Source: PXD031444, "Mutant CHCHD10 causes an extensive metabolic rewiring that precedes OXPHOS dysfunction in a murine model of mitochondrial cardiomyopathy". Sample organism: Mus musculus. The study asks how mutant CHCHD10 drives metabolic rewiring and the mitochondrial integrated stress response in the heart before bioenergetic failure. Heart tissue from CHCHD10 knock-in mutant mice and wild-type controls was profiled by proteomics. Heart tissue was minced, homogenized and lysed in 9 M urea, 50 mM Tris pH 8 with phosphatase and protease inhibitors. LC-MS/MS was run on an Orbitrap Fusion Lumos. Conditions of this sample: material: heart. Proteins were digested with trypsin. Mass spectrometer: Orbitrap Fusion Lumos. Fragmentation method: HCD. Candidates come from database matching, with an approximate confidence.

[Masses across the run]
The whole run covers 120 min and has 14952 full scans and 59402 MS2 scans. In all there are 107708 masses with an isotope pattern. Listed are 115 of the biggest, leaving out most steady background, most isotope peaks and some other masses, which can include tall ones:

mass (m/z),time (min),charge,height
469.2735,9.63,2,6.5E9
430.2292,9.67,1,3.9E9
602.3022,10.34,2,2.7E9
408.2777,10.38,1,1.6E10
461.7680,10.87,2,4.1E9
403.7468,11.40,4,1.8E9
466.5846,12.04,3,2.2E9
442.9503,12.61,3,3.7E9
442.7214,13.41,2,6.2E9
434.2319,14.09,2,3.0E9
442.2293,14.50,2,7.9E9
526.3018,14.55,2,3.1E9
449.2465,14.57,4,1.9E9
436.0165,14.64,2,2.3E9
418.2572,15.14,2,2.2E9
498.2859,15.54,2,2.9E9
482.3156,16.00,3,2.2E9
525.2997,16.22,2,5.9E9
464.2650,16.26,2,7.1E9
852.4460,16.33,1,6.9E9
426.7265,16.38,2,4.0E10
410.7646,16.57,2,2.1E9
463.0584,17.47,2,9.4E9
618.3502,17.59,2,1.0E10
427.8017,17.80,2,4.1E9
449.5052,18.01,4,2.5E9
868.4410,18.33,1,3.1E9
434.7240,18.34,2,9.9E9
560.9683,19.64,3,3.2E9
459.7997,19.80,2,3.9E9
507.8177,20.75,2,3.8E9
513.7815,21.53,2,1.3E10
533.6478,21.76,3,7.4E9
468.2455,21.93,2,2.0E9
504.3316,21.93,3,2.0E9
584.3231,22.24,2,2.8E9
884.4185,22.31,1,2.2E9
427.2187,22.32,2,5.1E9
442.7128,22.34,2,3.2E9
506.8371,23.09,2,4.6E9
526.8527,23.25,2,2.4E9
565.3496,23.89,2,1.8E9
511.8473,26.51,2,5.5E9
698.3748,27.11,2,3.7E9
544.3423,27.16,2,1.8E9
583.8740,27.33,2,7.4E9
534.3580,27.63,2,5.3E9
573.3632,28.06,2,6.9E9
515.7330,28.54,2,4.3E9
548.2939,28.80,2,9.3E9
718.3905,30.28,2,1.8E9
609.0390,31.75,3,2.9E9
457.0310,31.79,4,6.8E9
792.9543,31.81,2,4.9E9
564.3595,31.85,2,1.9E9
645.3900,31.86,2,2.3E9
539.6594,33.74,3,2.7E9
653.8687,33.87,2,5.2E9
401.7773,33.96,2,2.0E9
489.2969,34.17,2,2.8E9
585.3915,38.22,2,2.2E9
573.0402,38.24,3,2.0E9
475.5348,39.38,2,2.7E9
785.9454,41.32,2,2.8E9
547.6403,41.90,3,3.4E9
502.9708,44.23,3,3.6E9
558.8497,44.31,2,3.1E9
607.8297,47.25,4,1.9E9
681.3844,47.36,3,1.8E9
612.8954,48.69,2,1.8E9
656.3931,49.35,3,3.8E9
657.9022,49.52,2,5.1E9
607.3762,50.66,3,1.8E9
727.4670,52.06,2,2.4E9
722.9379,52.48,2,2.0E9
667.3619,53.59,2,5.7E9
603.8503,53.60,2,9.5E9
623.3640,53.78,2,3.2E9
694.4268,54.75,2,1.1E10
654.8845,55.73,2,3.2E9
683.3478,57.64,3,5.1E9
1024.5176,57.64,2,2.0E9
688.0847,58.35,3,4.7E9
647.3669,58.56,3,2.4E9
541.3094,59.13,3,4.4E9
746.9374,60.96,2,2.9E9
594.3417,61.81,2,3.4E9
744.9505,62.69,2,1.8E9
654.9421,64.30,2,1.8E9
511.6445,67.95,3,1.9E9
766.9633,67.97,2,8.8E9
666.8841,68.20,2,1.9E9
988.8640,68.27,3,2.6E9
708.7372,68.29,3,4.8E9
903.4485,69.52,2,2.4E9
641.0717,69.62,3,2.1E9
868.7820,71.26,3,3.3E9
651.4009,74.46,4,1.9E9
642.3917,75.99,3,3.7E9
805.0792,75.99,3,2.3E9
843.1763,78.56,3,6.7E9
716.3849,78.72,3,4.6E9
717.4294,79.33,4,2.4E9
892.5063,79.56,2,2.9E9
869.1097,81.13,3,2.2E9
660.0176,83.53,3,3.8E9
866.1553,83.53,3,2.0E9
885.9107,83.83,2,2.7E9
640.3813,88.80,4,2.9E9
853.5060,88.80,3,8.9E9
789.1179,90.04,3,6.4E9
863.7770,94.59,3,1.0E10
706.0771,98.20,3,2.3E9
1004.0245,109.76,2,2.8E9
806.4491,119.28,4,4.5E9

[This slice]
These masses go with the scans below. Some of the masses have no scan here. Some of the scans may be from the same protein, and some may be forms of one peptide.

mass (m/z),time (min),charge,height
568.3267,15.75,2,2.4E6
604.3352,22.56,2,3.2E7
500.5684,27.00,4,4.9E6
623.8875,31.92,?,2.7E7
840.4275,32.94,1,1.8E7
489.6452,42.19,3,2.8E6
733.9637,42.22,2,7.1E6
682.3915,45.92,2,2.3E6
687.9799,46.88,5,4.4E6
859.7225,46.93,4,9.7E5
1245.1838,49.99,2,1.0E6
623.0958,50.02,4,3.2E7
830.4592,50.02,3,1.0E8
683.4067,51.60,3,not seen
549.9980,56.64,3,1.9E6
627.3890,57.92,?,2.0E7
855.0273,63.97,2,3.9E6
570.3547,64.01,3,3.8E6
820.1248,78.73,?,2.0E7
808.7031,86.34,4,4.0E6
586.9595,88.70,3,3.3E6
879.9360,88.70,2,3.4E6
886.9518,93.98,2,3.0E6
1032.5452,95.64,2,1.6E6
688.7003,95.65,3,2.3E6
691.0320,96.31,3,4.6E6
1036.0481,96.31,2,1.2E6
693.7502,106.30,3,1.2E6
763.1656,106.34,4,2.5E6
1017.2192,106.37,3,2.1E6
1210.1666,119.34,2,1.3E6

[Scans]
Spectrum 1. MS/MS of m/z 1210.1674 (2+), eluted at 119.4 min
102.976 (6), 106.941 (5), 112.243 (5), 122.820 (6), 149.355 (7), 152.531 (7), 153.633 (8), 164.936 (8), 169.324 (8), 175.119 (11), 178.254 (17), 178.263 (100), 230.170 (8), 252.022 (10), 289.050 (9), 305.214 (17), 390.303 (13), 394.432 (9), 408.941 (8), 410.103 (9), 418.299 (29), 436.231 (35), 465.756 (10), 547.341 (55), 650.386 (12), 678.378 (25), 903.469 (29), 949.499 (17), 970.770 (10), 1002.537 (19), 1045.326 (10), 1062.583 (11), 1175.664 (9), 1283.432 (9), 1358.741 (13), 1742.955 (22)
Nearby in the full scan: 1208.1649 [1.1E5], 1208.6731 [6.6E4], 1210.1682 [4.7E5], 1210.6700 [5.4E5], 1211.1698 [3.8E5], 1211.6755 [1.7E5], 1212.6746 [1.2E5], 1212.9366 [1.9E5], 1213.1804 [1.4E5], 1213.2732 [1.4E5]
Sequence: [+304.2071]-LEMPSSLLLEVPALADFNR (confidence 0.99)
Source protein: Dystrophin (Dmd, P11531)
Annotation: 175.119 y1, 436.231 y3, 903.469 y8, 1002.537 y9, 418.299 b1, 547.341 b2, 678.378 b3, 949.499 b6, 1062.583 b7, 1175.664 b8, 390.303 a1, 650.386 a3, 305.214 cleaved tag

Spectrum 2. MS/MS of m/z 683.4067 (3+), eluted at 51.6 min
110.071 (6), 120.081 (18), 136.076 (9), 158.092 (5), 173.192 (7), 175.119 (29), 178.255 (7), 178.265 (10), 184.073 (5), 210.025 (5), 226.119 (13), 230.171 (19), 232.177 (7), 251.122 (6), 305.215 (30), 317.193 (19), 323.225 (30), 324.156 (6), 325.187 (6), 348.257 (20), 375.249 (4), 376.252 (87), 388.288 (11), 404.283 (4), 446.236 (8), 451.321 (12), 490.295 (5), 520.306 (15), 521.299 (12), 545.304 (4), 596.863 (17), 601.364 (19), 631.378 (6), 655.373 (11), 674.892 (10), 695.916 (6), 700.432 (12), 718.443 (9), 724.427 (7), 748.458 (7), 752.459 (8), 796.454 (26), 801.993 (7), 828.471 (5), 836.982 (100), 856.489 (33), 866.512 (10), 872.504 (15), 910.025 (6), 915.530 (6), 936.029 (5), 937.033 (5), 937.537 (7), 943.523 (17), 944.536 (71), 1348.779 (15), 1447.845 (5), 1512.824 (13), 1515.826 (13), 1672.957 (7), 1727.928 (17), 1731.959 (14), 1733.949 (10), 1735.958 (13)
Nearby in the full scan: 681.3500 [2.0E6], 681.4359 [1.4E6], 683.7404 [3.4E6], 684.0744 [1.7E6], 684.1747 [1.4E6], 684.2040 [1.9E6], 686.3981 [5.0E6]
Sequence: none found

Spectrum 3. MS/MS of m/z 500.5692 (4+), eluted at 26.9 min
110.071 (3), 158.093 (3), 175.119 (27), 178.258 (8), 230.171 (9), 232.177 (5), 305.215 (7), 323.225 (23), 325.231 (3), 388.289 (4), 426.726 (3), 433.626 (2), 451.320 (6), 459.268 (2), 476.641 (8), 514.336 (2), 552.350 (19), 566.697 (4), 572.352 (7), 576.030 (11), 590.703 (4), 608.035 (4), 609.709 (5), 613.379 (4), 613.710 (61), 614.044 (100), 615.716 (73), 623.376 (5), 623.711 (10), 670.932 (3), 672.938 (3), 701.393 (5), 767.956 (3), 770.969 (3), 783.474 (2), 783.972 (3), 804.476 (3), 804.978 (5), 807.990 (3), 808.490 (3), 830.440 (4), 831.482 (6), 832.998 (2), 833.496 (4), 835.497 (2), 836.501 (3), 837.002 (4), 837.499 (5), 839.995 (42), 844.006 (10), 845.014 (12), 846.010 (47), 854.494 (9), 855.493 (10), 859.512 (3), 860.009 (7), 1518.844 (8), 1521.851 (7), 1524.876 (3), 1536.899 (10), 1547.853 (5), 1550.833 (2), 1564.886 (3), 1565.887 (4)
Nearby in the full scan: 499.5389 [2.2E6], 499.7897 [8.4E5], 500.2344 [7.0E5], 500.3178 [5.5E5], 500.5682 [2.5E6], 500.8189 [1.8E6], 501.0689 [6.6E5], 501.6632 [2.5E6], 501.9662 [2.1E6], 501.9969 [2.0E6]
Sequence: [+304.2071]-K[+304.2071]K[+304.2071]EELNAVR (confidence 0.90)
Source protein: Dystrophin (Dmd, P11531)
Annotation: 175.119 y1, 459.268 y4, 572.352 y5, 701.393 y6, 830.440 y7, 433.626 b3+++, 476.641 b4+++, 514.336 b5+++, 552.350 b6+++, 576.030 b7+++, 158.093 y1-NH3, 305.215 cleaved tag

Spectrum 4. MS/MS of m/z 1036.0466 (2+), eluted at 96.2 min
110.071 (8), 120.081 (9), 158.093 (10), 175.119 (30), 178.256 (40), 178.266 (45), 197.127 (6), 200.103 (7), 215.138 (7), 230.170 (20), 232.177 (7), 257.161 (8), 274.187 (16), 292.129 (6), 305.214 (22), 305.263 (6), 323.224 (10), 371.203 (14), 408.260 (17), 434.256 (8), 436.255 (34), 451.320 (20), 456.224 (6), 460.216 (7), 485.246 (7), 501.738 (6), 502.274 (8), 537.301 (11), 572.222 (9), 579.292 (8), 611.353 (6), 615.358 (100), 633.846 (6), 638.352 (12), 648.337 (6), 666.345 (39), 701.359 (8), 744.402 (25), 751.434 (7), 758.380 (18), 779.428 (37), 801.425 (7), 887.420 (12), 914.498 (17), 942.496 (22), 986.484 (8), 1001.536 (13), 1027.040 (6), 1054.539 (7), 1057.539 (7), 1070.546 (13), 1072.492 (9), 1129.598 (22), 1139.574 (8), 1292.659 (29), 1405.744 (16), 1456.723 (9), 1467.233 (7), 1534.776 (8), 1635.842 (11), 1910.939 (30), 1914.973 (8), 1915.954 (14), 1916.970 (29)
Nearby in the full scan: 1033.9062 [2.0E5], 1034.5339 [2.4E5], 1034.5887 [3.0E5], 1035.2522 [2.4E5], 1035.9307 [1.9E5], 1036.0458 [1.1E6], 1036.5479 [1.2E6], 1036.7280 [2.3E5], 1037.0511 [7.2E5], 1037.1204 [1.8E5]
Sequence: [+304.2071]-MTELYQSLADLNNVR (confidence 0.99)
Source protein: Dystrophin (Dmd, P11531)
Annotation: 175.119 y1, 274.187 y2, 502.274 y4, 615.358 y5, 801.425 y7, 914.498 y8, 1001.536 y9, 1129.598 y10, 1292.659 y11, 1405.744 y12, 1534.776 y13, 1635.842 y14, 436.255 b1, 537.301 b2, 666.345 b3, 779.428 b4, 942.496 b5, 1070.546 b6, 1456.723 b10, 158.093 y1-NH3, 257.161 y2-NH3, 371.203 y3-NH3, 485.246 y4-NH3, 648.337 b3-H2O, 1139.574 b7-H2O, 408.260 a1, 638.352 a3, 751.434 a4, 1027.040 precursor-H2O++, 292.129 internal-YQ, 305.214 cleaved tag

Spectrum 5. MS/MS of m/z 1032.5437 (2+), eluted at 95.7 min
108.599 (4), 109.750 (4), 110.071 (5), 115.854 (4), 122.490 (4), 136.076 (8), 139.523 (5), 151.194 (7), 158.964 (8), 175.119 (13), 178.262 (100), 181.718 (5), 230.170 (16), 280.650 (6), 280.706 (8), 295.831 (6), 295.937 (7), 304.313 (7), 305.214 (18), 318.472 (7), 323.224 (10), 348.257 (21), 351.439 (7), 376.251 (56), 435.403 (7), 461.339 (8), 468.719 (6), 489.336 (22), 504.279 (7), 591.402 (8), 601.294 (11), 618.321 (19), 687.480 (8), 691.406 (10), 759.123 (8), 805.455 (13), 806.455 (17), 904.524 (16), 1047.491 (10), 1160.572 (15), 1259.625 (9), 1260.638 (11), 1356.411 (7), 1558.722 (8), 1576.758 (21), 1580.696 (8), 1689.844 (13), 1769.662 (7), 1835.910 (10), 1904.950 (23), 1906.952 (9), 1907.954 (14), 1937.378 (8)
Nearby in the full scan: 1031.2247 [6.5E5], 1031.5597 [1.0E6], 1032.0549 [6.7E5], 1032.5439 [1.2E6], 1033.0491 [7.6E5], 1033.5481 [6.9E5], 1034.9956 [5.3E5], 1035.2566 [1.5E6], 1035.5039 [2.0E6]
Sequence: [+304.2071]-AIW[+15.9949]NVINWENVTER (confidence 0.90)
Source protein: Superoxide dismutase [Mn], mitochondrial (Sod2, P09671)
Annotation: 175.119 y1, 504.279 y4, 618.321 y5, 1047.491 y8, 1160.572 y9, 1259.625 y10, 376.251 b1, 489.336 b2, 691.406 b3, 805.455 b4, 904.524 b5, 601.294 y5-NH3, 1558.722 y12-NH3, 348.257 a1, 461.339 a2, 305.214 cleaved tag, 1260.638 y10 13C

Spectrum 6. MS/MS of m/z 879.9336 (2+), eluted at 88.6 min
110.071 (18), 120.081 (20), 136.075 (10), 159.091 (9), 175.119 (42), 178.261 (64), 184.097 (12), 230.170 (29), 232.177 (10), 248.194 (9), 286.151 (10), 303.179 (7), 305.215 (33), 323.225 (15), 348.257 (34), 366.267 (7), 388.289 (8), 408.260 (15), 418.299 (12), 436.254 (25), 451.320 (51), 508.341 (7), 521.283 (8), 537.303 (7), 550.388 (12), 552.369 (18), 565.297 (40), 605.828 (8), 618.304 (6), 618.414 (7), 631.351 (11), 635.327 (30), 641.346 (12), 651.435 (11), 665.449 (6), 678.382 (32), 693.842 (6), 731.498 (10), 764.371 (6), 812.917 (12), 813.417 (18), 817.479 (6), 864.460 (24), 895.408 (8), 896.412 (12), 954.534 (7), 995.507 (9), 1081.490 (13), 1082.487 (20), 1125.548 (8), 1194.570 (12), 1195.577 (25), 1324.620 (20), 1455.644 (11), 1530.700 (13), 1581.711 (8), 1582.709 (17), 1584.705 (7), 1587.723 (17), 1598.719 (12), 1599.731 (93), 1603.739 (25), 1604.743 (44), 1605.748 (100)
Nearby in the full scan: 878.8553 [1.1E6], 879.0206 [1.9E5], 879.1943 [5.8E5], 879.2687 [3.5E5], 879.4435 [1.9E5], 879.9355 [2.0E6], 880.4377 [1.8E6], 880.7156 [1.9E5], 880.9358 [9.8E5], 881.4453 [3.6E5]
Sequence: [+304.2071]-MEIWMENFAQR (confidence 0.99)
Source protein: Dystrophin (Dmd, P11531)
Annotation: 175.119 y1, 303.179 y2, 521.283 y4, 635.327 y5, 764.371 y6, 895.408 y7, 1081.490 y8, 1194.570 y9, 436.254 b1, 565.297 b2, 678.382 b3, 864.460 b4, 995.507 b5, 286.151 y2-NH3, 618.304 y5-NH3, 408.260 a1, 537.303 a2, 120.081 imm F, 159.091 imm W, 305.215 cleaved tag

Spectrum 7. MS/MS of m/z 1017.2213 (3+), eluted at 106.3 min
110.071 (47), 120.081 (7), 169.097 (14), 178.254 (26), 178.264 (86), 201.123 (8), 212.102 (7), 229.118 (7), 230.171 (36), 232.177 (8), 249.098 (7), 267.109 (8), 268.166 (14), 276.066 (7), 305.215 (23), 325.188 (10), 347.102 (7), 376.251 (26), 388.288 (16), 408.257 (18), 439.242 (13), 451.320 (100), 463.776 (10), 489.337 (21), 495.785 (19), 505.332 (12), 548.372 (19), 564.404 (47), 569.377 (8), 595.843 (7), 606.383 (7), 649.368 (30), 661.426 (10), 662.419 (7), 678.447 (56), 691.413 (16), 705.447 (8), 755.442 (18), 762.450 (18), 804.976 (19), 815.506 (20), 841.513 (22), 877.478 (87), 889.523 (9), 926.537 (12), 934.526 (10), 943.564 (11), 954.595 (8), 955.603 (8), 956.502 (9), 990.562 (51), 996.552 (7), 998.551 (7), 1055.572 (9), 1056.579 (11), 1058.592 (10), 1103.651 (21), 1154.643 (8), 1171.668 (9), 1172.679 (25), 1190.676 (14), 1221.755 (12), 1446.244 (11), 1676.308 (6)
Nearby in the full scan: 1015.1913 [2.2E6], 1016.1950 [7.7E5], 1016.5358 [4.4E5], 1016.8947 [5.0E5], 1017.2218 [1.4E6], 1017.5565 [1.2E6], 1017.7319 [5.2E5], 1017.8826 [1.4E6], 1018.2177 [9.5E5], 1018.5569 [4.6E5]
Sequence: [+304.2071]-ALC[+57.0215]LDLLSLSAAC[+57.0215]DALDQHNLK[+304.2071] (confidence 0.99)
Source protein: Dystrophin (Dmd, P11531)
Annotation: 451.320 y1, 564.404 y2, 678.447 y3, 815.506 y4, 408.257 y4++, 943.564 y5, 1058.592 y6, 1171.668 y7, 376.251 b1, 489.337 b2, 649.368 b3, 762.450 b4, 877.478 b5, 990.562 b6, 1103.651 b7, 1190.676 b8, 661.426 y3-NH3, 926.537 y5-NH3, 463.776 y5-NH3++, 1154.643 y7-NH3, 201.123 internal-LS, 229.118 internal-LD, 276.066 internal-C[+57.0215]D, 347.102 internal-AC[+57.0215]D, 110.071 imm H, 305.215 cleaved tag

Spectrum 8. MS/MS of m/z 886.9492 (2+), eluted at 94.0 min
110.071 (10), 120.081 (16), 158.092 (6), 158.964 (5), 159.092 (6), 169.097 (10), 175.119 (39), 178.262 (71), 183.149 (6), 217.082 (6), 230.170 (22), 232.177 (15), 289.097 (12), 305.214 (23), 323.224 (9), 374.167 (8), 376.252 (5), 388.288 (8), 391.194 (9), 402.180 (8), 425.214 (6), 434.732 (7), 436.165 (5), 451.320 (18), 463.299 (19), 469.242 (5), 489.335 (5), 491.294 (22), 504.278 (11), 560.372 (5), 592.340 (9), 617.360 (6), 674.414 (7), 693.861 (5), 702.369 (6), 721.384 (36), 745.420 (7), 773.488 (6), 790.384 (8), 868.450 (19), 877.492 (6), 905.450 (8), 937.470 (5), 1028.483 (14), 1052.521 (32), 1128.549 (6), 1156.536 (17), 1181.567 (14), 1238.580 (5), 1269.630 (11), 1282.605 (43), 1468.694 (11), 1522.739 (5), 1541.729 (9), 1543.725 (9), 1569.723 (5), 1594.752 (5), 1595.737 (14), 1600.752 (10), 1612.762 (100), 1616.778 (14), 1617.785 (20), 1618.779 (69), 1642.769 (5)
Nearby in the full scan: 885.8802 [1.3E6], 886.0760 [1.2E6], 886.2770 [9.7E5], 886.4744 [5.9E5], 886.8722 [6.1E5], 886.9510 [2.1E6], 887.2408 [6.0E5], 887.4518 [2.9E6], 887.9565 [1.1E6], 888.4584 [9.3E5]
Sequence: [+304.2071]-WTEFC[+57.0215]QLLSER (confidence 0.99)
Source protein: Dystrophin (Dmd, P11531)
Annotation: 175.119 y1, 391.194 y3, 504.278 y4, 617.360 y5, 745.420 y6, 905.450 y7, 1052.521 y8, 1181.567 y9, 1282.605 y10, 491.294 b1, 592.340 b2, 721.384 b3, 868.450 b4, 1028.483 b5, 1156.536 b6, 1269.630 b7, 158.092 y1-NH3, 374.167 y3-NH3, 463.299 a1, 1128.549 a6, 402.180 internal-C[+57.0215]QL, 436.165 internal-FC[+57.0215]Q, 120.081 imm F, 159.092 imm W, 305.214 cleaved tag

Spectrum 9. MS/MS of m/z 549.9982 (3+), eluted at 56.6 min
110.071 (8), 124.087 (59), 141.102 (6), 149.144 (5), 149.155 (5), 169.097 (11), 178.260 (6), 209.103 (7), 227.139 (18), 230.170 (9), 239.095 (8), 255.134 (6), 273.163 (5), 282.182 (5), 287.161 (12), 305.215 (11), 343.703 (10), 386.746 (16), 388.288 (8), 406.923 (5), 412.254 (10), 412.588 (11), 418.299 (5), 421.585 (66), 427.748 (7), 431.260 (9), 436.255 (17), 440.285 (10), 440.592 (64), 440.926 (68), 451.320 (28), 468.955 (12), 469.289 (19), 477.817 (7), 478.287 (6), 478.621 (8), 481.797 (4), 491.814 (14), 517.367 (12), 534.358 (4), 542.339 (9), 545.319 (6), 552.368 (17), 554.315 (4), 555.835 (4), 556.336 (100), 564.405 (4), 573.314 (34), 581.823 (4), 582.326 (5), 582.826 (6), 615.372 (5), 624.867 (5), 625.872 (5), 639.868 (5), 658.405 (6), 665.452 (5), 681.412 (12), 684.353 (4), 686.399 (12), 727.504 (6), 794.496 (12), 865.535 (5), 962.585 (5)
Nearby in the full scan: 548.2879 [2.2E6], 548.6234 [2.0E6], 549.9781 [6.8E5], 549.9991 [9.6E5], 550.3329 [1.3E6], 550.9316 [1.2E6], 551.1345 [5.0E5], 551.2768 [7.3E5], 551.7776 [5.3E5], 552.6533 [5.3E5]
Sequence: [+304.2071]-MHLPALETK[+304.2071] (confidence 0.99)
Source protein: Dystrophin (Dmd, P11531)
Annotation: 451.320 y1, 552.368 y2, 681.412 y3, 794.496 y4, 865.535 y5, 962.585 y6, 481.797 y6++, 436.255 b1, 573.314 b2, 287.161 b2++, 686.399 b3, 343.703 b3++, 427.748 b5++, 534.358 y2-H2O, 545.319 a2, 658.405 a3, 282.182 internal-LPA, 110.071 imm H, 305.215 cleaved tag

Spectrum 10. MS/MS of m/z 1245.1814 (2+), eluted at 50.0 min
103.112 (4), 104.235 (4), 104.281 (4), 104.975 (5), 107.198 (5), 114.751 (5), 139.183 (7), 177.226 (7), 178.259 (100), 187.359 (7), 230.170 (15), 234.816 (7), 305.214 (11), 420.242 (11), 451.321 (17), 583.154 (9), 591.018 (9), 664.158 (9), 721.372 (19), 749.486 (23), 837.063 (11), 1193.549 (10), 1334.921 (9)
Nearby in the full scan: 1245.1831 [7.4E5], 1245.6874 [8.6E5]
Sequence: [+304.2071]-DVSDIEDDK[+304.2071]DGIQK[+304.2071] (confidence 0.90)
Source protein: Hexokinase-2 (Hk2, O08528)
Annotation: 451.321 y1, 749.486 y4, 420.242 b1, 721.372 b4, 1193.549 b8, 305.214 cleaved tag

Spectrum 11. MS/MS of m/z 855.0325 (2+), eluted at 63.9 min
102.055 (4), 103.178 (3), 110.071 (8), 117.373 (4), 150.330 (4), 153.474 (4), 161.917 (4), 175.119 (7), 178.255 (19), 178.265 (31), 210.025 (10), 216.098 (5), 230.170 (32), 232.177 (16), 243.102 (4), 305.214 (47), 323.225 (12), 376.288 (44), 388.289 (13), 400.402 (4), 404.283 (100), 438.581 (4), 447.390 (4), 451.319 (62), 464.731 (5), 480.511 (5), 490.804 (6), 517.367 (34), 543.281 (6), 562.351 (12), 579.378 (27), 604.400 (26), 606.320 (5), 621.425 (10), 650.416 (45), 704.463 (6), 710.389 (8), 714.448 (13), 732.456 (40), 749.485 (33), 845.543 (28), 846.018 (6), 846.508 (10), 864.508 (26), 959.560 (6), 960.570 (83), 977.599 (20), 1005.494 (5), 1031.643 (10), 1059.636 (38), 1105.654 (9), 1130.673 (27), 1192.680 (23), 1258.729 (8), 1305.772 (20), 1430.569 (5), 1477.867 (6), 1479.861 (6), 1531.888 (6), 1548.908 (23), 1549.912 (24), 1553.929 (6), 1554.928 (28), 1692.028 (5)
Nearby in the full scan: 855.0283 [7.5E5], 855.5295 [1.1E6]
Sequence: [+304.2071]-VLSQIDVAQK[+304.2071] (confidence 0.90)
Source protein: Dystrophin (Dmd, P11531)
Annotation: 451.319 y1, 579.378 y2, 650.416 y3, 749.485 y4, 864.508 y5, 977.599 y6, 1105.654 y7, 1192.680 y8, 1305.772 y9, 404.283 b1, 517.367 b2, 604.400 b3, 732.456 b4, 845.543 b5, 960.570 b6, 1059.636 b7, 1130.673 b8, 1258.729 b9, 562.351 y2-NH3, 714.448 b4-H2O, 376.288 a1, 704.463 a4, 1031.643 a7, 846.018 precursor-H2O++, 846.508 precursor-NH3++, 216.098 internal-SQ, 305.214 cleaved tag

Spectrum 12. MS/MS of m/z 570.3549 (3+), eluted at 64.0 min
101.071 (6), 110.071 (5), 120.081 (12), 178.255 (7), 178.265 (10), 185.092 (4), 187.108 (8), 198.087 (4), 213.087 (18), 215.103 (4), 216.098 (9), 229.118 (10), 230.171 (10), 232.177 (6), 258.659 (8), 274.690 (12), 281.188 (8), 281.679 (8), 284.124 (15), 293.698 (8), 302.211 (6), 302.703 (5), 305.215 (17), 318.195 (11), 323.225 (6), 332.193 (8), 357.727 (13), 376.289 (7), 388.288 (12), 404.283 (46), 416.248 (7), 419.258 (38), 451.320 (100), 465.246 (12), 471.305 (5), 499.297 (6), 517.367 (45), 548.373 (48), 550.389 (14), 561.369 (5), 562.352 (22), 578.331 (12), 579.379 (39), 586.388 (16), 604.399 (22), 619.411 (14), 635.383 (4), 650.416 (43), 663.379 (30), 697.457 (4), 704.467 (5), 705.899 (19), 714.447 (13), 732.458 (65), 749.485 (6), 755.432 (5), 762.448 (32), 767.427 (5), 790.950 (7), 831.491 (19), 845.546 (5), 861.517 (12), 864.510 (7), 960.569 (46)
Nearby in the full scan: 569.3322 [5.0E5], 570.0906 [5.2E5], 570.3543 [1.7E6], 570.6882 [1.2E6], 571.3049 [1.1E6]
Same neutral mass as scan 11, in a different charge state and at about the same time. The peaks in common include that scan's b4, b5, b6, y1, y2, y3, y4 and y5.
Sequence: [+304.2071]-VLSQIDVAQK[+304.2071] (confidence 0.99)
Source protein: Dystrophin (Dmd, P11531)
Annotation: 451.320 y1, 579.379 y2, 650.416 y3, 749.485 y4, 864.510 y5, 404.283 b1, 517.367 b2, 604.399 b3, 732.458 b4, 845.546 b5, 960.569 b6, 561.369 y2-H2O, 562.352 y2-NH3, 281.679 y2-NH3++, 586.388 b3-H2O, 714.447 b4-H2O, 376.289 a1, 704.467 a4, 187.108 internal-DV-CO, 198.087 internal-SQ-H2O, 215.103 internal-DV, 216.098 internal-SQ, 229.118 internal-ID, 101.071 imm Q, 305.215 cleaved tag

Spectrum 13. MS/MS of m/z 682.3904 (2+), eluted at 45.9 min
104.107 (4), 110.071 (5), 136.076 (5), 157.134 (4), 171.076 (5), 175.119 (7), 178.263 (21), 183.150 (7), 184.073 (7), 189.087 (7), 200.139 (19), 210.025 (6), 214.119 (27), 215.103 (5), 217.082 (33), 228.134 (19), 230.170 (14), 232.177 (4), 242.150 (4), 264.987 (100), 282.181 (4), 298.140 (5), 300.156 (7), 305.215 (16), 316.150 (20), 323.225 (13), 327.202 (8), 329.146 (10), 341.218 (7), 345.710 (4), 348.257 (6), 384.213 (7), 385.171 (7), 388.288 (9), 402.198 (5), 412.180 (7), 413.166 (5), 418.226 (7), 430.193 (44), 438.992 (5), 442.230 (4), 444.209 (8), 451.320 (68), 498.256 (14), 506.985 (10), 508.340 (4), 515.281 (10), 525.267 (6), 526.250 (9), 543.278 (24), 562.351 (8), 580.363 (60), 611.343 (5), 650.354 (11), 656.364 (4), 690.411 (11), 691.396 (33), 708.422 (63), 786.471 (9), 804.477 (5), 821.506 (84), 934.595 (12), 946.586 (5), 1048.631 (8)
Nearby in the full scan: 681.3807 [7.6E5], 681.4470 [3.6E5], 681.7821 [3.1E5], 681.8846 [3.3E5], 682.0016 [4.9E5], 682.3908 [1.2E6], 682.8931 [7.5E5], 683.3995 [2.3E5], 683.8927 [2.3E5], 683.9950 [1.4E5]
Sequence: TDVNILQEK[+304.2071] (confidence 0.99)
Source protein: Dystrophin (Dmd, P11531)
Annotation: 451.320 y1, 580.363 y2, 708.422 y3, 821.506 y4, 934.595 y5, 1048.631 y6, 217.082 b2, 316.150 b3, 430.193 b4, 543.278 b5, 656.364 b6, 562.351 y2-H2O, 690.411 y3-H2O, 691.396 y3-NH3, 804.477 y4-NH3, 298.140 b3-H2O, 412.180 b4-H2O, 413.166 b4-NH3, 525.267 b5-H2O, 526.250 b5-NH3, 189.087 a2, 402.198 a4, 515.281 a5, 200.139 internal-NI-CO, 214.119 internal-VN, 215.103 internal-DV, 228.134 internal-NI, 242.150 internal-LQ, 327.202 internal-VNI, 329.146 internal-DVN, 341.218 internal-NIL, 442.230 internal-DVNI, 305.215 cleaved tag

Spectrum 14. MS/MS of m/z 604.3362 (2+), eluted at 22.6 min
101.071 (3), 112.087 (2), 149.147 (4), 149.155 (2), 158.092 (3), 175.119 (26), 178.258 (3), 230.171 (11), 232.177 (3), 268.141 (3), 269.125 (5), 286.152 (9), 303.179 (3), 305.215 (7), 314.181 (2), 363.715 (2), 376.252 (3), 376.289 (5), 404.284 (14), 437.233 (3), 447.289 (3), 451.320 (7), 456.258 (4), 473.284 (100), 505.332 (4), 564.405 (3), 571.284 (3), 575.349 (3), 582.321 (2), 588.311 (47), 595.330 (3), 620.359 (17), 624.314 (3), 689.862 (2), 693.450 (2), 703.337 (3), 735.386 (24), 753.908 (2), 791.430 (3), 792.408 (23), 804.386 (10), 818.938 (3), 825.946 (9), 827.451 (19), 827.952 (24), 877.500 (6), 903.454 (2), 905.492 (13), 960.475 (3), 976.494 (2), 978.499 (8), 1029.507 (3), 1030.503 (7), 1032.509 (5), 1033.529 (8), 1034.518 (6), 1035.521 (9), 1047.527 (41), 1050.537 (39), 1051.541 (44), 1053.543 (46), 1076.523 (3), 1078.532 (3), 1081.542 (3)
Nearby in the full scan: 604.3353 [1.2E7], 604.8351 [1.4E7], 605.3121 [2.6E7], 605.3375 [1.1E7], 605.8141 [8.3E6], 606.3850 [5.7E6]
Sequence: [+304.2071]-VTDN[+0.9840]GLQR (confidence 0.99)
Source protein: Hexokinase-2 (Hk2, O08528)
Annotation: 175.119 y1, 303.179 y2, 473.284 y4, 588.311 y5, 703.337 y6, 804.386 y7, 404.284 b1, 505.332 b2, 620.359 b3, 735.386 b4, 792.408 b5, 905.492 b6, 158.092 y1-NH3, 286.152 y2-NH3, 456.258 y4-NH3, 571.284 y5-NH3, 376.289 a1, 877.500 a6, 595.330 precursor-H2O++, 101.071 imm Q, 112.087 imm R-NH3, 305.215 cleaved tag

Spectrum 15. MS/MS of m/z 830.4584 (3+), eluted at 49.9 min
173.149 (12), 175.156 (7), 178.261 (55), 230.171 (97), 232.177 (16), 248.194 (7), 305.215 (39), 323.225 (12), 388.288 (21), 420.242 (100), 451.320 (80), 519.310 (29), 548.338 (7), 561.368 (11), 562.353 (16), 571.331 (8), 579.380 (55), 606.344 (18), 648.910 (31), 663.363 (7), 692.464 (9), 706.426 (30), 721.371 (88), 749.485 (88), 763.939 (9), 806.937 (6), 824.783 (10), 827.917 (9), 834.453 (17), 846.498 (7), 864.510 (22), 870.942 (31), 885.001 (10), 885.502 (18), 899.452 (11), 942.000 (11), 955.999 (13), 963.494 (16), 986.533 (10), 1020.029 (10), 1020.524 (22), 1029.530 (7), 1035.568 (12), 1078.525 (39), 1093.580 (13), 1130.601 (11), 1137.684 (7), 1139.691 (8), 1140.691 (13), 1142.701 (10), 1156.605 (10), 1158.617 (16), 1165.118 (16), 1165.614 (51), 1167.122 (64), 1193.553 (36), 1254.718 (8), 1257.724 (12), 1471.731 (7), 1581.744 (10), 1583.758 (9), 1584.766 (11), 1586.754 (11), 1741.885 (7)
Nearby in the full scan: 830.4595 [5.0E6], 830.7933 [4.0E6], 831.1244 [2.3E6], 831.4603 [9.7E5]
The same neutral mass as scan 10, at another charge and at about the same time. Recurring here: scan 10's b1, b4, b8, y1 and y4.
Sequence: [+304.2071]-DVSDIEDDK[+304.2071]DGIQK[+304.2071] (confidence 0.99)
Source protein: Hexokinase-2 (Hk2, O08528)
Annotation: 451.320 y1, 579.380 y2, 692.464 y3, 749.485 y4, 864.510 y5, 648.910 y6++, 706.426 y7++, 763.939 y8++, 885.001 y10++, 1035.568 y13++, 420.242 b1, 519.310 b2, 606.344 b3, 721.371 b4, 834.453 b5, 963.494 b6, 1078.525 b7, 1193.553 b8, 870.942 b10++, 899.452 b11++, 955.999 b12++, 1020.029 b13++, 561.368 y2-H2O, 562.353 y2-NH3, 846.498 y5-H2O, 824.783 precursor-NH3+++, 548.338 internal-DK[+304.2071], 663.363 internal-DDK[+304.2071], 305.215 cleaved tag, 885.502 y10++ 13C, 1020.524 b13++ 13C

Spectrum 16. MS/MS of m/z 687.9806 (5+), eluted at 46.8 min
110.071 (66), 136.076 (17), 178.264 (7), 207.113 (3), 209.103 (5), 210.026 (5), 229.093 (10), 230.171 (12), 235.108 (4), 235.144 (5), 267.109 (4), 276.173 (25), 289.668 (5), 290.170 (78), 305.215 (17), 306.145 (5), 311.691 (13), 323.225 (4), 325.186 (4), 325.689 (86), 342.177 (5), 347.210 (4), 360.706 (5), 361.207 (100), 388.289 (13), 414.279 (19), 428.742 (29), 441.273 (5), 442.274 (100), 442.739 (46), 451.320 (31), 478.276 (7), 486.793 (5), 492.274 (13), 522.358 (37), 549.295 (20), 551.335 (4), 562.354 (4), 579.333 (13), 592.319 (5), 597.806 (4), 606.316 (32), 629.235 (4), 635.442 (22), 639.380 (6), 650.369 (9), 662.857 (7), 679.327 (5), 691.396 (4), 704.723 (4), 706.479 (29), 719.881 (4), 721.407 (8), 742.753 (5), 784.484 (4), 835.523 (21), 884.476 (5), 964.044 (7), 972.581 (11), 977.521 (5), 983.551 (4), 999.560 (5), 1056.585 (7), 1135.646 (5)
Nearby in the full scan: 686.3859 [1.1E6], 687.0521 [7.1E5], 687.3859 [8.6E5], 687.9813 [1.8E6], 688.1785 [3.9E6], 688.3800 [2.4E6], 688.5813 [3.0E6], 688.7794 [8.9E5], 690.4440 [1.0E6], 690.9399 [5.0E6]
Sequence: [+304.2071]-HHAAYVNNLNATEEK[+304.2071]YHEALAK[+304.2071] (confidence 0.99)
Source protein: Superoxide dismutase [Mn], mitochondrial (Sod2, P09671)
Annotation: 451.320 y1, 522.358 y2, 635.442 y3, 706.479 y4, 835.523 y5, 972.581 y6, 486.793 y6++, 1135.646 y7, 784.484 y8++, 964.044 y11++, 999.560 y12++, 1056.585 y13++, 704.723 y13+++, 442.274 b1, 579.333 b2, 290.170 b2++, 650.369 b3, 325.689 b3++, 721.407 b4, 361.207 b4++, 884.476 b5, 442.739 b5++, 492.274 b6++, 549.295 b7++, 606.316 b8++, 662.857 b9++, 719.881 b10++, 478.276 y6-NH3++, 597.806 b8-NH3++, 414.279 a1, 551.335 a2, 207.113 internal-AY-CO, 209.103 internal-HA, 229.093 internal-NN, 235.108 internal-AY, 267.109 internal-HE, 306.145 internal-AAY, 342.177 internal-NNL, 562.354 internal-EK[+304.2071], 691.396 internal-EEK[+304.2071], 110.071 imm H, 136.076 imm Y, 305.215 cleaved tag

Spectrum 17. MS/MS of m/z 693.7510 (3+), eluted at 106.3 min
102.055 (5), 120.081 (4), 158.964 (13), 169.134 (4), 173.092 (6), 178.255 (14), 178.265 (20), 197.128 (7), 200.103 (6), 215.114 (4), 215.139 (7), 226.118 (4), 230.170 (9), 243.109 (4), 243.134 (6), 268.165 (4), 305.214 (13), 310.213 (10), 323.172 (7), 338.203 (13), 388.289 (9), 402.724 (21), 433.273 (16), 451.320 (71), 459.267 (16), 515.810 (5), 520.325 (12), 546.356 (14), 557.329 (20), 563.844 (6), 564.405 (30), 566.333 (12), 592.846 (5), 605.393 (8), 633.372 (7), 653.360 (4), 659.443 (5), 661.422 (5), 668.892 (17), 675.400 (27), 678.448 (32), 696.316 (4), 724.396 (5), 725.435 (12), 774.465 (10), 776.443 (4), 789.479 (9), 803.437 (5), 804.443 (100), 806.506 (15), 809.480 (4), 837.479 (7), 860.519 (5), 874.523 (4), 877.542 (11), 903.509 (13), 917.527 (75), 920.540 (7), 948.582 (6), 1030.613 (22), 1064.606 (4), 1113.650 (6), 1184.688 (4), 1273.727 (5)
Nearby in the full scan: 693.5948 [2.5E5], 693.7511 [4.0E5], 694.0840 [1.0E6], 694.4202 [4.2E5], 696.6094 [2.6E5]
Sequence: [+304.2071]-QLEELITAAQNLK[+304.2071] (confidence 0.99)
Source protein: Dystrophin (Dmd, P11531)
Annotation: 451.320 y1, 564.405 y2, 678.448 y3, 806.506 y4, 877.542 y5, 948.582 y6, 433.273 b1, 546.356 b2, 675.400 b3, 804.443 b4, 917.527 b5, 1030.613 b6, 1273.727 b9, 661.422 y3-NH3, 789.479 y4-NH3, 860.519 y5-NH3, 1113.650 b7-H2O, 1184.688 b8-H2O, 776.443 a4, 173.092 internal-TA, 197.128 internal-IT-H2O, 200.103 internal-AQ, 215.114 internal-QN-CO, 215.139 internal-IT, 243.109 internal-QN, 243.134 internal-LE, 102.055 imm E, 305.214 cleaved tag

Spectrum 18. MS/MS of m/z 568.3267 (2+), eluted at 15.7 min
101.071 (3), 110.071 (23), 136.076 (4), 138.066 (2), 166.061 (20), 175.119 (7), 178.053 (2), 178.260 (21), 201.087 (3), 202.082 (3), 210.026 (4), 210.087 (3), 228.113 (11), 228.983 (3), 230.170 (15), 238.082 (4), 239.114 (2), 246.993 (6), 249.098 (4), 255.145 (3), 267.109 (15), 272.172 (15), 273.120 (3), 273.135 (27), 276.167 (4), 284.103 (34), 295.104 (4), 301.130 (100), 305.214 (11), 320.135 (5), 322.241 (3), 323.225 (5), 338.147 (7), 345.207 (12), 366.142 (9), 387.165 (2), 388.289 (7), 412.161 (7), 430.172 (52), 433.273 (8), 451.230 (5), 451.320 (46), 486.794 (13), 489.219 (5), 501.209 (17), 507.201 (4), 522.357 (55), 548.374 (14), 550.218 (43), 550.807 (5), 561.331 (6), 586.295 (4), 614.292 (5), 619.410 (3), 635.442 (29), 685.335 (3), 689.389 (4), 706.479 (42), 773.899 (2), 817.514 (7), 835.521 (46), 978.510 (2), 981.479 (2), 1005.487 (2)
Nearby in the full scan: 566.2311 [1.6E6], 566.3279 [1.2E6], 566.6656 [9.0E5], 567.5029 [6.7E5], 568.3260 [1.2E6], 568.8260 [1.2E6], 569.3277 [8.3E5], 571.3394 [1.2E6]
Compared with scan 16, this peptide measures about 2300.23 Da lighter. Recurring here: scan 16's y1, y2, y3, y4, y5 and y6++.
Sequence: YHEALAK[+304.2071] (confidence 0.99)
Source protein: Superoxide dismutase [Mn], mitochondrial (Sod2, P09671)
Annotation: 451.320 y1, 522.357 y2, 635.442 y3, 706.479 y4, 835.521 y5, 486.794 y6++, 301.130 b2, 430.172 b3, 501.209 b4, 614.292 b5, 685.335 b6, 817.514 y5-H2O, 412.161 b3-H2O, 273.135 a2, 586.295 a5, 201.087 internal-EA, 239.114 internal-HE-CO, 249.098 internal-HE-H2O, 267.109 internal-HE, 320.135 internal-HEA-H2O, 338.147 internal-HEA, 451.230 internal-HEAL, 110.071 imm H, 136.076 imm Y, 305.214 cleaved tag

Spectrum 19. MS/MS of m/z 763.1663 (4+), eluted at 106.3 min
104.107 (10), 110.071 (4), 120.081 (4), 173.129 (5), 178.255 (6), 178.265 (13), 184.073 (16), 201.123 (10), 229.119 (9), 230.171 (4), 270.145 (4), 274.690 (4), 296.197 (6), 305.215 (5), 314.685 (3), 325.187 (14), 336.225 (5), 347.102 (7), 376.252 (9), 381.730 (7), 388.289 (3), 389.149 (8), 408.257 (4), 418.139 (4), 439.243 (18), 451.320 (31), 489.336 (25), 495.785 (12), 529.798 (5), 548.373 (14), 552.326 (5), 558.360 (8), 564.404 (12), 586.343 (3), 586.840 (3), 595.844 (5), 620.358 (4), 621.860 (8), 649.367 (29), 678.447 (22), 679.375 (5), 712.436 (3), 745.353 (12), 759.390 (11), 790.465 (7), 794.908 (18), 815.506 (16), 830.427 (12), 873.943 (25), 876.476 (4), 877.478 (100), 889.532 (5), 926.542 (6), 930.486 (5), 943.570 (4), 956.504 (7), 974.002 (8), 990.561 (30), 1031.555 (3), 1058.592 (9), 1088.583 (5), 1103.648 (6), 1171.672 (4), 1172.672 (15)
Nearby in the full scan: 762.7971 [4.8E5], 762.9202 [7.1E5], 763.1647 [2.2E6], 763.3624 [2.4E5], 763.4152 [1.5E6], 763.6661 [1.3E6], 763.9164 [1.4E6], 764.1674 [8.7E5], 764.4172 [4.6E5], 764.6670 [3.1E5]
The same neutral mass as scan 7, in a different charge state and at about the same time. Recurring here: scan 7's y1, y2, y3, y4, y4++, y5, y6 and y7.
Sequence: [+304.2071]-ALC[+57.0215]LDLLSLSAAC[+57.0215]DALDQHNLK[+304.2071] (confidence 0.99)
Source protein: Dystrophin (Dmd, P11531)
Annotation: 451.320 y1, 564.404 y2, 678.447 y3, 815.506 y4, 408.257 y4++, 943.570 y5, 1058.592 y6, 529.798 y6++, 1171.672 y7, 586.343 y7++, 621.860 y8++, 679.375 y9++, 759.390 y10++, 794.908 y11++, 830.427 y12++, 873.943 y13++, 930.486 y14++, 974.002 y15++, 376.252 b1, 489.336 b2, 649.367 b3, 877.478 b5, 990.561 b6, 1103.648 b7, 926.542 y5-NH3, 1172.672 b8-H2O, 173.129 internal-LS-CO, 201.123 internal-LS, 229.119 internal-LD, 347.102 internal-AC[+57.0215]D, 389.149 internal-C[+57.0215]LD, 418.139 internal-AAC[+57.0215]D, 110.071 imm H, 305.215 cleaved tag, 586.840 y7++ 13C

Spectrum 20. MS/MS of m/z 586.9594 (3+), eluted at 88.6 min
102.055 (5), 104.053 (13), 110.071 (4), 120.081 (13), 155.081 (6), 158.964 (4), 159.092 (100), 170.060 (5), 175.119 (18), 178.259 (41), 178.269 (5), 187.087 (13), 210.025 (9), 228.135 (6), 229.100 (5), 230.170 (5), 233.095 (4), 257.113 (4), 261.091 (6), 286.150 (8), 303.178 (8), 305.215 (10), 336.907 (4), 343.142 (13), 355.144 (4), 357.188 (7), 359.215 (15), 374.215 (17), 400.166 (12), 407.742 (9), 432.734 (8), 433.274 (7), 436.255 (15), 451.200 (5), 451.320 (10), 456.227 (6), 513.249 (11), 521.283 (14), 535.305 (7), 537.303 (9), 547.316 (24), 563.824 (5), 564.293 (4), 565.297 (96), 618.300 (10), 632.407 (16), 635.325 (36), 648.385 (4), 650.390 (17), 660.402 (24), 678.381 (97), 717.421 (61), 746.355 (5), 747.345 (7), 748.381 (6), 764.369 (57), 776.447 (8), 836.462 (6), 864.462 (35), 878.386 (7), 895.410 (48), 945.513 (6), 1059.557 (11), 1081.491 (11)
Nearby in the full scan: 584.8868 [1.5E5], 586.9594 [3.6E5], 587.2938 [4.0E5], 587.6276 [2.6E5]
Same neutral mass as scan 6, at another charge and at about the same time. Recurring here: that scan's b4, y1, y2, y4, y5, y6, y7 and y8.
Sequence: [+304.2071]-MEIWMENFAQR (confidence 0.99)
Source protein: Dystrophin (Dmd, P11531)
Annotation: 175.119 y1, 303.178 y2, 374.215 y3, 521.283 y4, 635.325 y5, 764.369 y6, 895.410 y7, 1081.491 y8, 436.255 b1, 565.297 b2, 678.381 b3, 864.462 b4, 286.150 y2-NH3, 357.188 y3-NH3, 618.300 y5-NH3, 746.355 y6-H2O, 747.345 y6-NH3, 878.386 y7-NH3, 537.303 a2, 650.390 a3, 836.462 a4, 233.095 internal-ME-CO, 261.091 internal-ME, 102.055 imm E, 104.053 imm M, 120.081 imm F, 159.092 imm W, 305.215 cleaved tag

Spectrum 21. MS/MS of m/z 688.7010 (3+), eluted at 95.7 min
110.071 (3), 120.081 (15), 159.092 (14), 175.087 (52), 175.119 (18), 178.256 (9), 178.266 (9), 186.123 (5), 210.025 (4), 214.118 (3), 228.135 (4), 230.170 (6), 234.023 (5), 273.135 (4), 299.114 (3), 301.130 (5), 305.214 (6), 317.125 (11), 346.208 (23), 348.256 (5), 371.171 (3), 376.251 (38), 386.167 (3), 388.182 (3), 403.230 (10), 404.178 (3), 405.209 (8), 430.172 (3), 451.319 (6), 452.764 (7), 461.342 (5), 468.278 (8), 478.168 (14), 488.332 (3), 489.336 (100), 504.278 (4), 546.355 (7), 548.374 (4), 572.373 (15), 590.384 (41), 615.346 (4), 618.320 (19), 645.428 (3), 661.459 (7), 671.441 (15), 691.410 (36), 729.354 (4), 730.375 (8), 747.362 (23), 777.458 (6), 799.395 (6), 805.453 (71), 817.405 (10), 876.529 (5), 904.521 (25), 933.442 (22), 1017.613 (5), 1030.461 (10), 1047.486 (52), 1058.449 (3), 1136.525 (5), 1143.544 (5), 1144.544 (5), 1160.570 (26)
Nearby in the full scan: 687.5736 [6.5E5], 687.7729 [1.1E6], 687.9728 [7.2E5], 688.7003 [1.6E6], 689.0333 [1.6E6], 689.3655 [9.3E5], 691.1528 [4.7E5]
Same neutral mass as scan 5, at another charge and at about the same time. Recurring here: scan 5's b3, b4, b5, y1, y4, y5, y8 and y9.
Sequence: [+304.2071]-AIW[+15.9949]NVINWENVTER (confidence 0.90)
Source protein: Superoxide dismutase [Mn], mitochondrial (Sod2, P09671)
Annotation: 175.119 y1, 405.209 y3, 504.278 y4, 618.320 y5, 747.362 y6, 933.442 y7, 1047.486 y8, 1160.570 y9, 376.251 b1, 489.336 b2, 691.410 b3, 805.453 b4, 904.521 b5, 1017.613 b6, 388.182 y3-NH3, 729.354 y6-H2O, 1030.461 y8-NH3, 1143.544 y9-NH3, 348.256 a1, 461.342 a2, 777.458 a4, 876.529 a5, 186.123 internal-NV-CO, 214.118 internal-NV, 228.135 internal-IN, 273.135 internal-NW-CO, 301.130 internal-NW, 317.125 internal-W[+15.9949]N, 430.172 internal-NWE, 159.092 imm W, 305.214 cleaved tag, 1144.544 y9-NH3 13C

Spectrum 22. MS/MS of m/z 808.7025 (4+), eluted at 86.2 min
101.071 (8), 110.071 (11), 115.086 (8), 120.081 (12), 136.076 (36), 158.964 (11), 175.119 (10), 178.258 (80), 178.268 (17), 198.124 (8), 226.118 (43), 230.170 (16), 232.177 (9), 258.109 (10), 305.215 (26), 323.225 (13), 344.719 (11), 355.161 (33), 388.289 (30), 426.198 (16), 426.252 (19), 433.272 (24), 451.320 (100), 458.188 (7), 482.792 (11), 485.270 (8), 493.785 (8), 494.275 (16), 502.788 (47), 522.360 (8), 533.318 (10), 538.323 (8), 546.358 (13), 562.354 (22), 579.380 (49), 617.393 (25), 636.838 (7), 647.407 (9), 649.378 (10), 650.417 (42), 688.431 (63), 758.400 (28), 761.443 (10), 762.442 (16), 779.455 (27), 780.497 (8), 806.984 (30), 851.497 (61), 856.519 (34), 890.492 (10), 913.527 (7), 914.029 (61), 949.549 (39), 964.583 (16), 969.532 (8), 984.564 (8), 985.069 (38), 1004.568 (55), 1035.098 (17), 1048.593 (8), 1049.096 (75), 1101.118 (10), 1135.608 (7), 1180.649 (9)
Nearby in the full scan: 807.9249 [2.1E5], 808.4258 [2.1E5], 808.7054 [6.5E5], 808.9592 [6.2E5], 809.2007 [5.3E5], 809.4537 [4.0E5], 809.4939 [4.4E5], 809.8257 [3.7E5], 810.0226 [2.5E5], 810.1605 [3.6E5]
Sequence: [+304.2071]-QLAAYITDK[+304.2071]VDAAQMPQEAQK[+304.2071] (confidence 0.99)
Source protein: Dystrophin (Dmd, P11531)
Annotation: 451.320 y1, 579.380 y2, 650.417 y3, 779.455 y4, 1004.568 y6, 502.788 y6++, 1135.608 y7, 433.272 b1, 546.358 b2, 617.393 b3, 688.431 b4, 851.497 b5, 964.583 b6, 1180.649 b8, 806.984 b9++, 856.519 b10++, 914.029 b11++, 949.549 b12++, 985.069 b13++, 1049.096 b14++, 562.354 y2-NH3, 761.443 y4-H2O, 762.442 y4-NH3, 890.492 y5-NH3, 493.785 y6-H2O++, 494.275 y6-NH3++, 1048.593 b7-NH3, 198.124 internal-PQ-CO, 226.118 internal-PQ, 258.109 internal-QE, 355.161 internal-PQE, 426.198 internal-PQEA, 647.407 internal-DK[+304.2071]V, 101.071 imm Q, 136.076 imm Y, 305.215 cleaved tag

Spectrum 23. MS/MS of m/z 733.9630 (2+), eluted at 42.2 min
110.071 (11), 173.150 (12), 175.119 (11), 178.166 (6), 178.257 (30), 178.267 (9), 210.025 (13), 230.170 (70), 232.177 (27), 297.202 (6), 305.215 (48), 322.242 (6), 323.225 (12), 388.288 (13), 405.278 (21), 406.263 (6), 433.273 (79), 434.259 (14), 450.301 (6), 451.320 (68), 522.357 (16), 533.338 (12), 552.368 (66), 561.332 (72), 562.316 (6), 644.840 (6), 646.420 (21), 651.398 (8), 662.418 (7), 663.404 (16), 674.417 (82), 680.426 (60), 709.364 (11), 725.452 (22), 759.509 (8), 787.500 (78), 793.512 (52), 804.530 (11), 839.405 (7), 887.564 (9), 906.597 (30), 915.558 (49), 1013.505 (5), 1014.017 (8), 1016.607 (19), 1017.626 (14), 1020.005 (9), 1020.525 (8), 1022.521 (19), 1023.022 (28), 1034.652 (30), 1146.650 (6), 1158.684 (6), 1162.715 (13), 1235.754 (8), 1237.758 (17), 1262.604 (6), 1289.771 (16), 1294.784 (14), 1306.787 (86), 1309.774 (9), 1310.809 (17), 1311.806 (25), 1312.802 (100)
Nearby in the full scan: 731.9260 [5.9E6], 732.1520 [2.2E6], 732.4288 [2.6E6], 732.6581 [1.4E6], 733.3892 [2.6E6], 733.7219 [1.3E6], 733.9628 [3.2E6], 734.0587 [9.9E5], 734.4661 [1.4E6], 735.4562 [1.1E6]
Sequence: [+304.2071]-QQLLQTK[+304.2071] (confidence 0.99)
Source protein: Dystrophin (Dmd, P11531)
Annotation: 451.320 y1, 552.368 y2, 680.426 y3, 793.512 y4, 906.597 y5, 1034.652 y6, 433.273 b1, 561.332 b2, 674.417 b3, 787.500 b4, 915.558 b5, 1016.607 b6, 662.418 y3-H2O, 663.404 y3-NH3, 1017.626 y6-NH3, 405.278 a1, 533.338 a2, 646.420 a3, 759.509 a4, 887.564 a5, 725.452 precursor-NH3++, 305.215 cleaved tag

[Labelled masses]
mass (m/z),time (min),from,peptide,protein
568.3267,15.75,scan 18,YHEALAK[+304.2071],Sod2
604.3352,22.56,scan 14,[+304.2071]-VTDN[+0.9840]GLQR,Hk2
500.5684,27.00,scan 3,[+304.2071]-K[+304.2071]K[+304.2071]EELNAVR,Dmd
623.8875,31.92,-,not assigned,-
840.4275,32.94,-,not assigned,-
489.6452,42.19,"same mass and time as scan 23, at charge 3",[+304.2071]-QQLLQTK[+304.2071],Dmd
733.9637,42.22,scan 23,[+304.2071]-QQLLQTK[+304.2071],Dmd
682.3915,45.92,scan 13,TDVNILQEK[+304.2071],Dmd
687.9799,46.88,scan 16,[+304.2071]-HHAAYVNNLNATEEK[+304.2071]YHEALAK[+304.2071],Sod2
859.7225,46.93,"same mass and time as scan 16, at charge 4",[+304.2071]-HHAAYVNNLNATEEK[+304.2071]YHEALAK[+304.2071],Sod2
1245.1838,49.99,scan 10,[+304.2071]-DVSDIEDDK[+304.2071]DGIQK[+304.2071],Hk2
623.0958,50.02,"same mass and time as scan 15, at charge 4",[+304.2071]-DVSDIEDDK[+304.2071]DGIQK[+304.2071],Hk2
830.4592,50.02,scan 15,[+304.2071]-DVSDIEDDK[+304.2071]DGIQK[+304.2071],Hk2
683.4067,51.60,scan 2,not assigned,-
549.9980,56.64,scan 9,[+304.2071]-MHLPALETK[+304.2071],Dmd
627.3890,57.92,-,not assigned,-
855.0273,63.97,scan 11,[+304.2071]-VLSQIDVAQK[+304.2071],Dmd
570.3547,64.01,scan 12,[+304.2071]-VLSQIDVAQK[+304.2071],Dmd
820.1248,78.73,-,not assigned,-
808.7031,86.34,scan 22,[+304.2071]-QLAAYITDK[+304.2071]VDAAQMPQEAQK[+304.2071],Dmd
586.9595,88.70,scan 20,[+304.2071]-MEIWMENFAQR,Dmd
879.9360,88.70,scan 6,[+304.2071]-MEIWMENFAQR,Dmd
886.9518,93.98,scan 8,[+304.2071]-WTEFC[+57.0215]QLLSER,Dmd
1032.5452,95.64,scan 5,[+304.2071]-AIW[+15.9949]NVINWENVTER,Sod2
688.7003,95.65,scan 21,[+304.2071]-AIW[+15.9949]NVINWENVTER,Sod2
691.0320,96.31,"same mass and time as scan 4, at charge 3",[+304.2071]-MTELYQSLADLNNVR,Dmd
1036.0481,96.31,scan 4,[+304.2071]-MTELYQSLADLNNVR,Dmd
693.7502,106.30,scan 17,[+304.2071]-QLEELITAAQNLK[+304.2071],Dmd
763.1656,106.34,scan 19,[+304.2071]-ALC[+57.0215]LDLLSLSAAC[+57.0215]DALDQHNLK[+304.2071],Dmd
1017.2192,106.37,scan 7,[+304.2071]-ALC[+57.0215]LDLLSLSAAC[+57.0215]DALDQHNLK[+304.2071],Dmd
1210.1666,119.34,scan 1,[+304.2071]-LEMPSSLLLEVPALADFNR,Dmd

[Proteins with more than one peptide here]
- Scans 1, 3, 4, 6, 7, 8, 9, 11, 12, 13, 17, 19, 20, 22 and 23: 12 peptides of Dystrophin (Dmd, P11531). These scans cover residues 642-652, 814-824, 1394-1414, 1442-1451, 1485-1493, 1853-1859, 1924-1932, 2178-2186, 2452-2470, 2519-2531, 3081-3095 and 3111-3132 of its 3678 residues.
- Scans 5, 16, 18 and 21: 3 peptides of Superoxide dismutase [Mn], mitochondrial (Sod2, P09671). These scans cover residues 54-75 and 203-216 of its 222 residues.
- Scans 10, 14 and 15: 2 peptides of Hexokinase-2 (Hk2, O08528). These scans cover residues 97-104 and 338-351 of its 917 residues.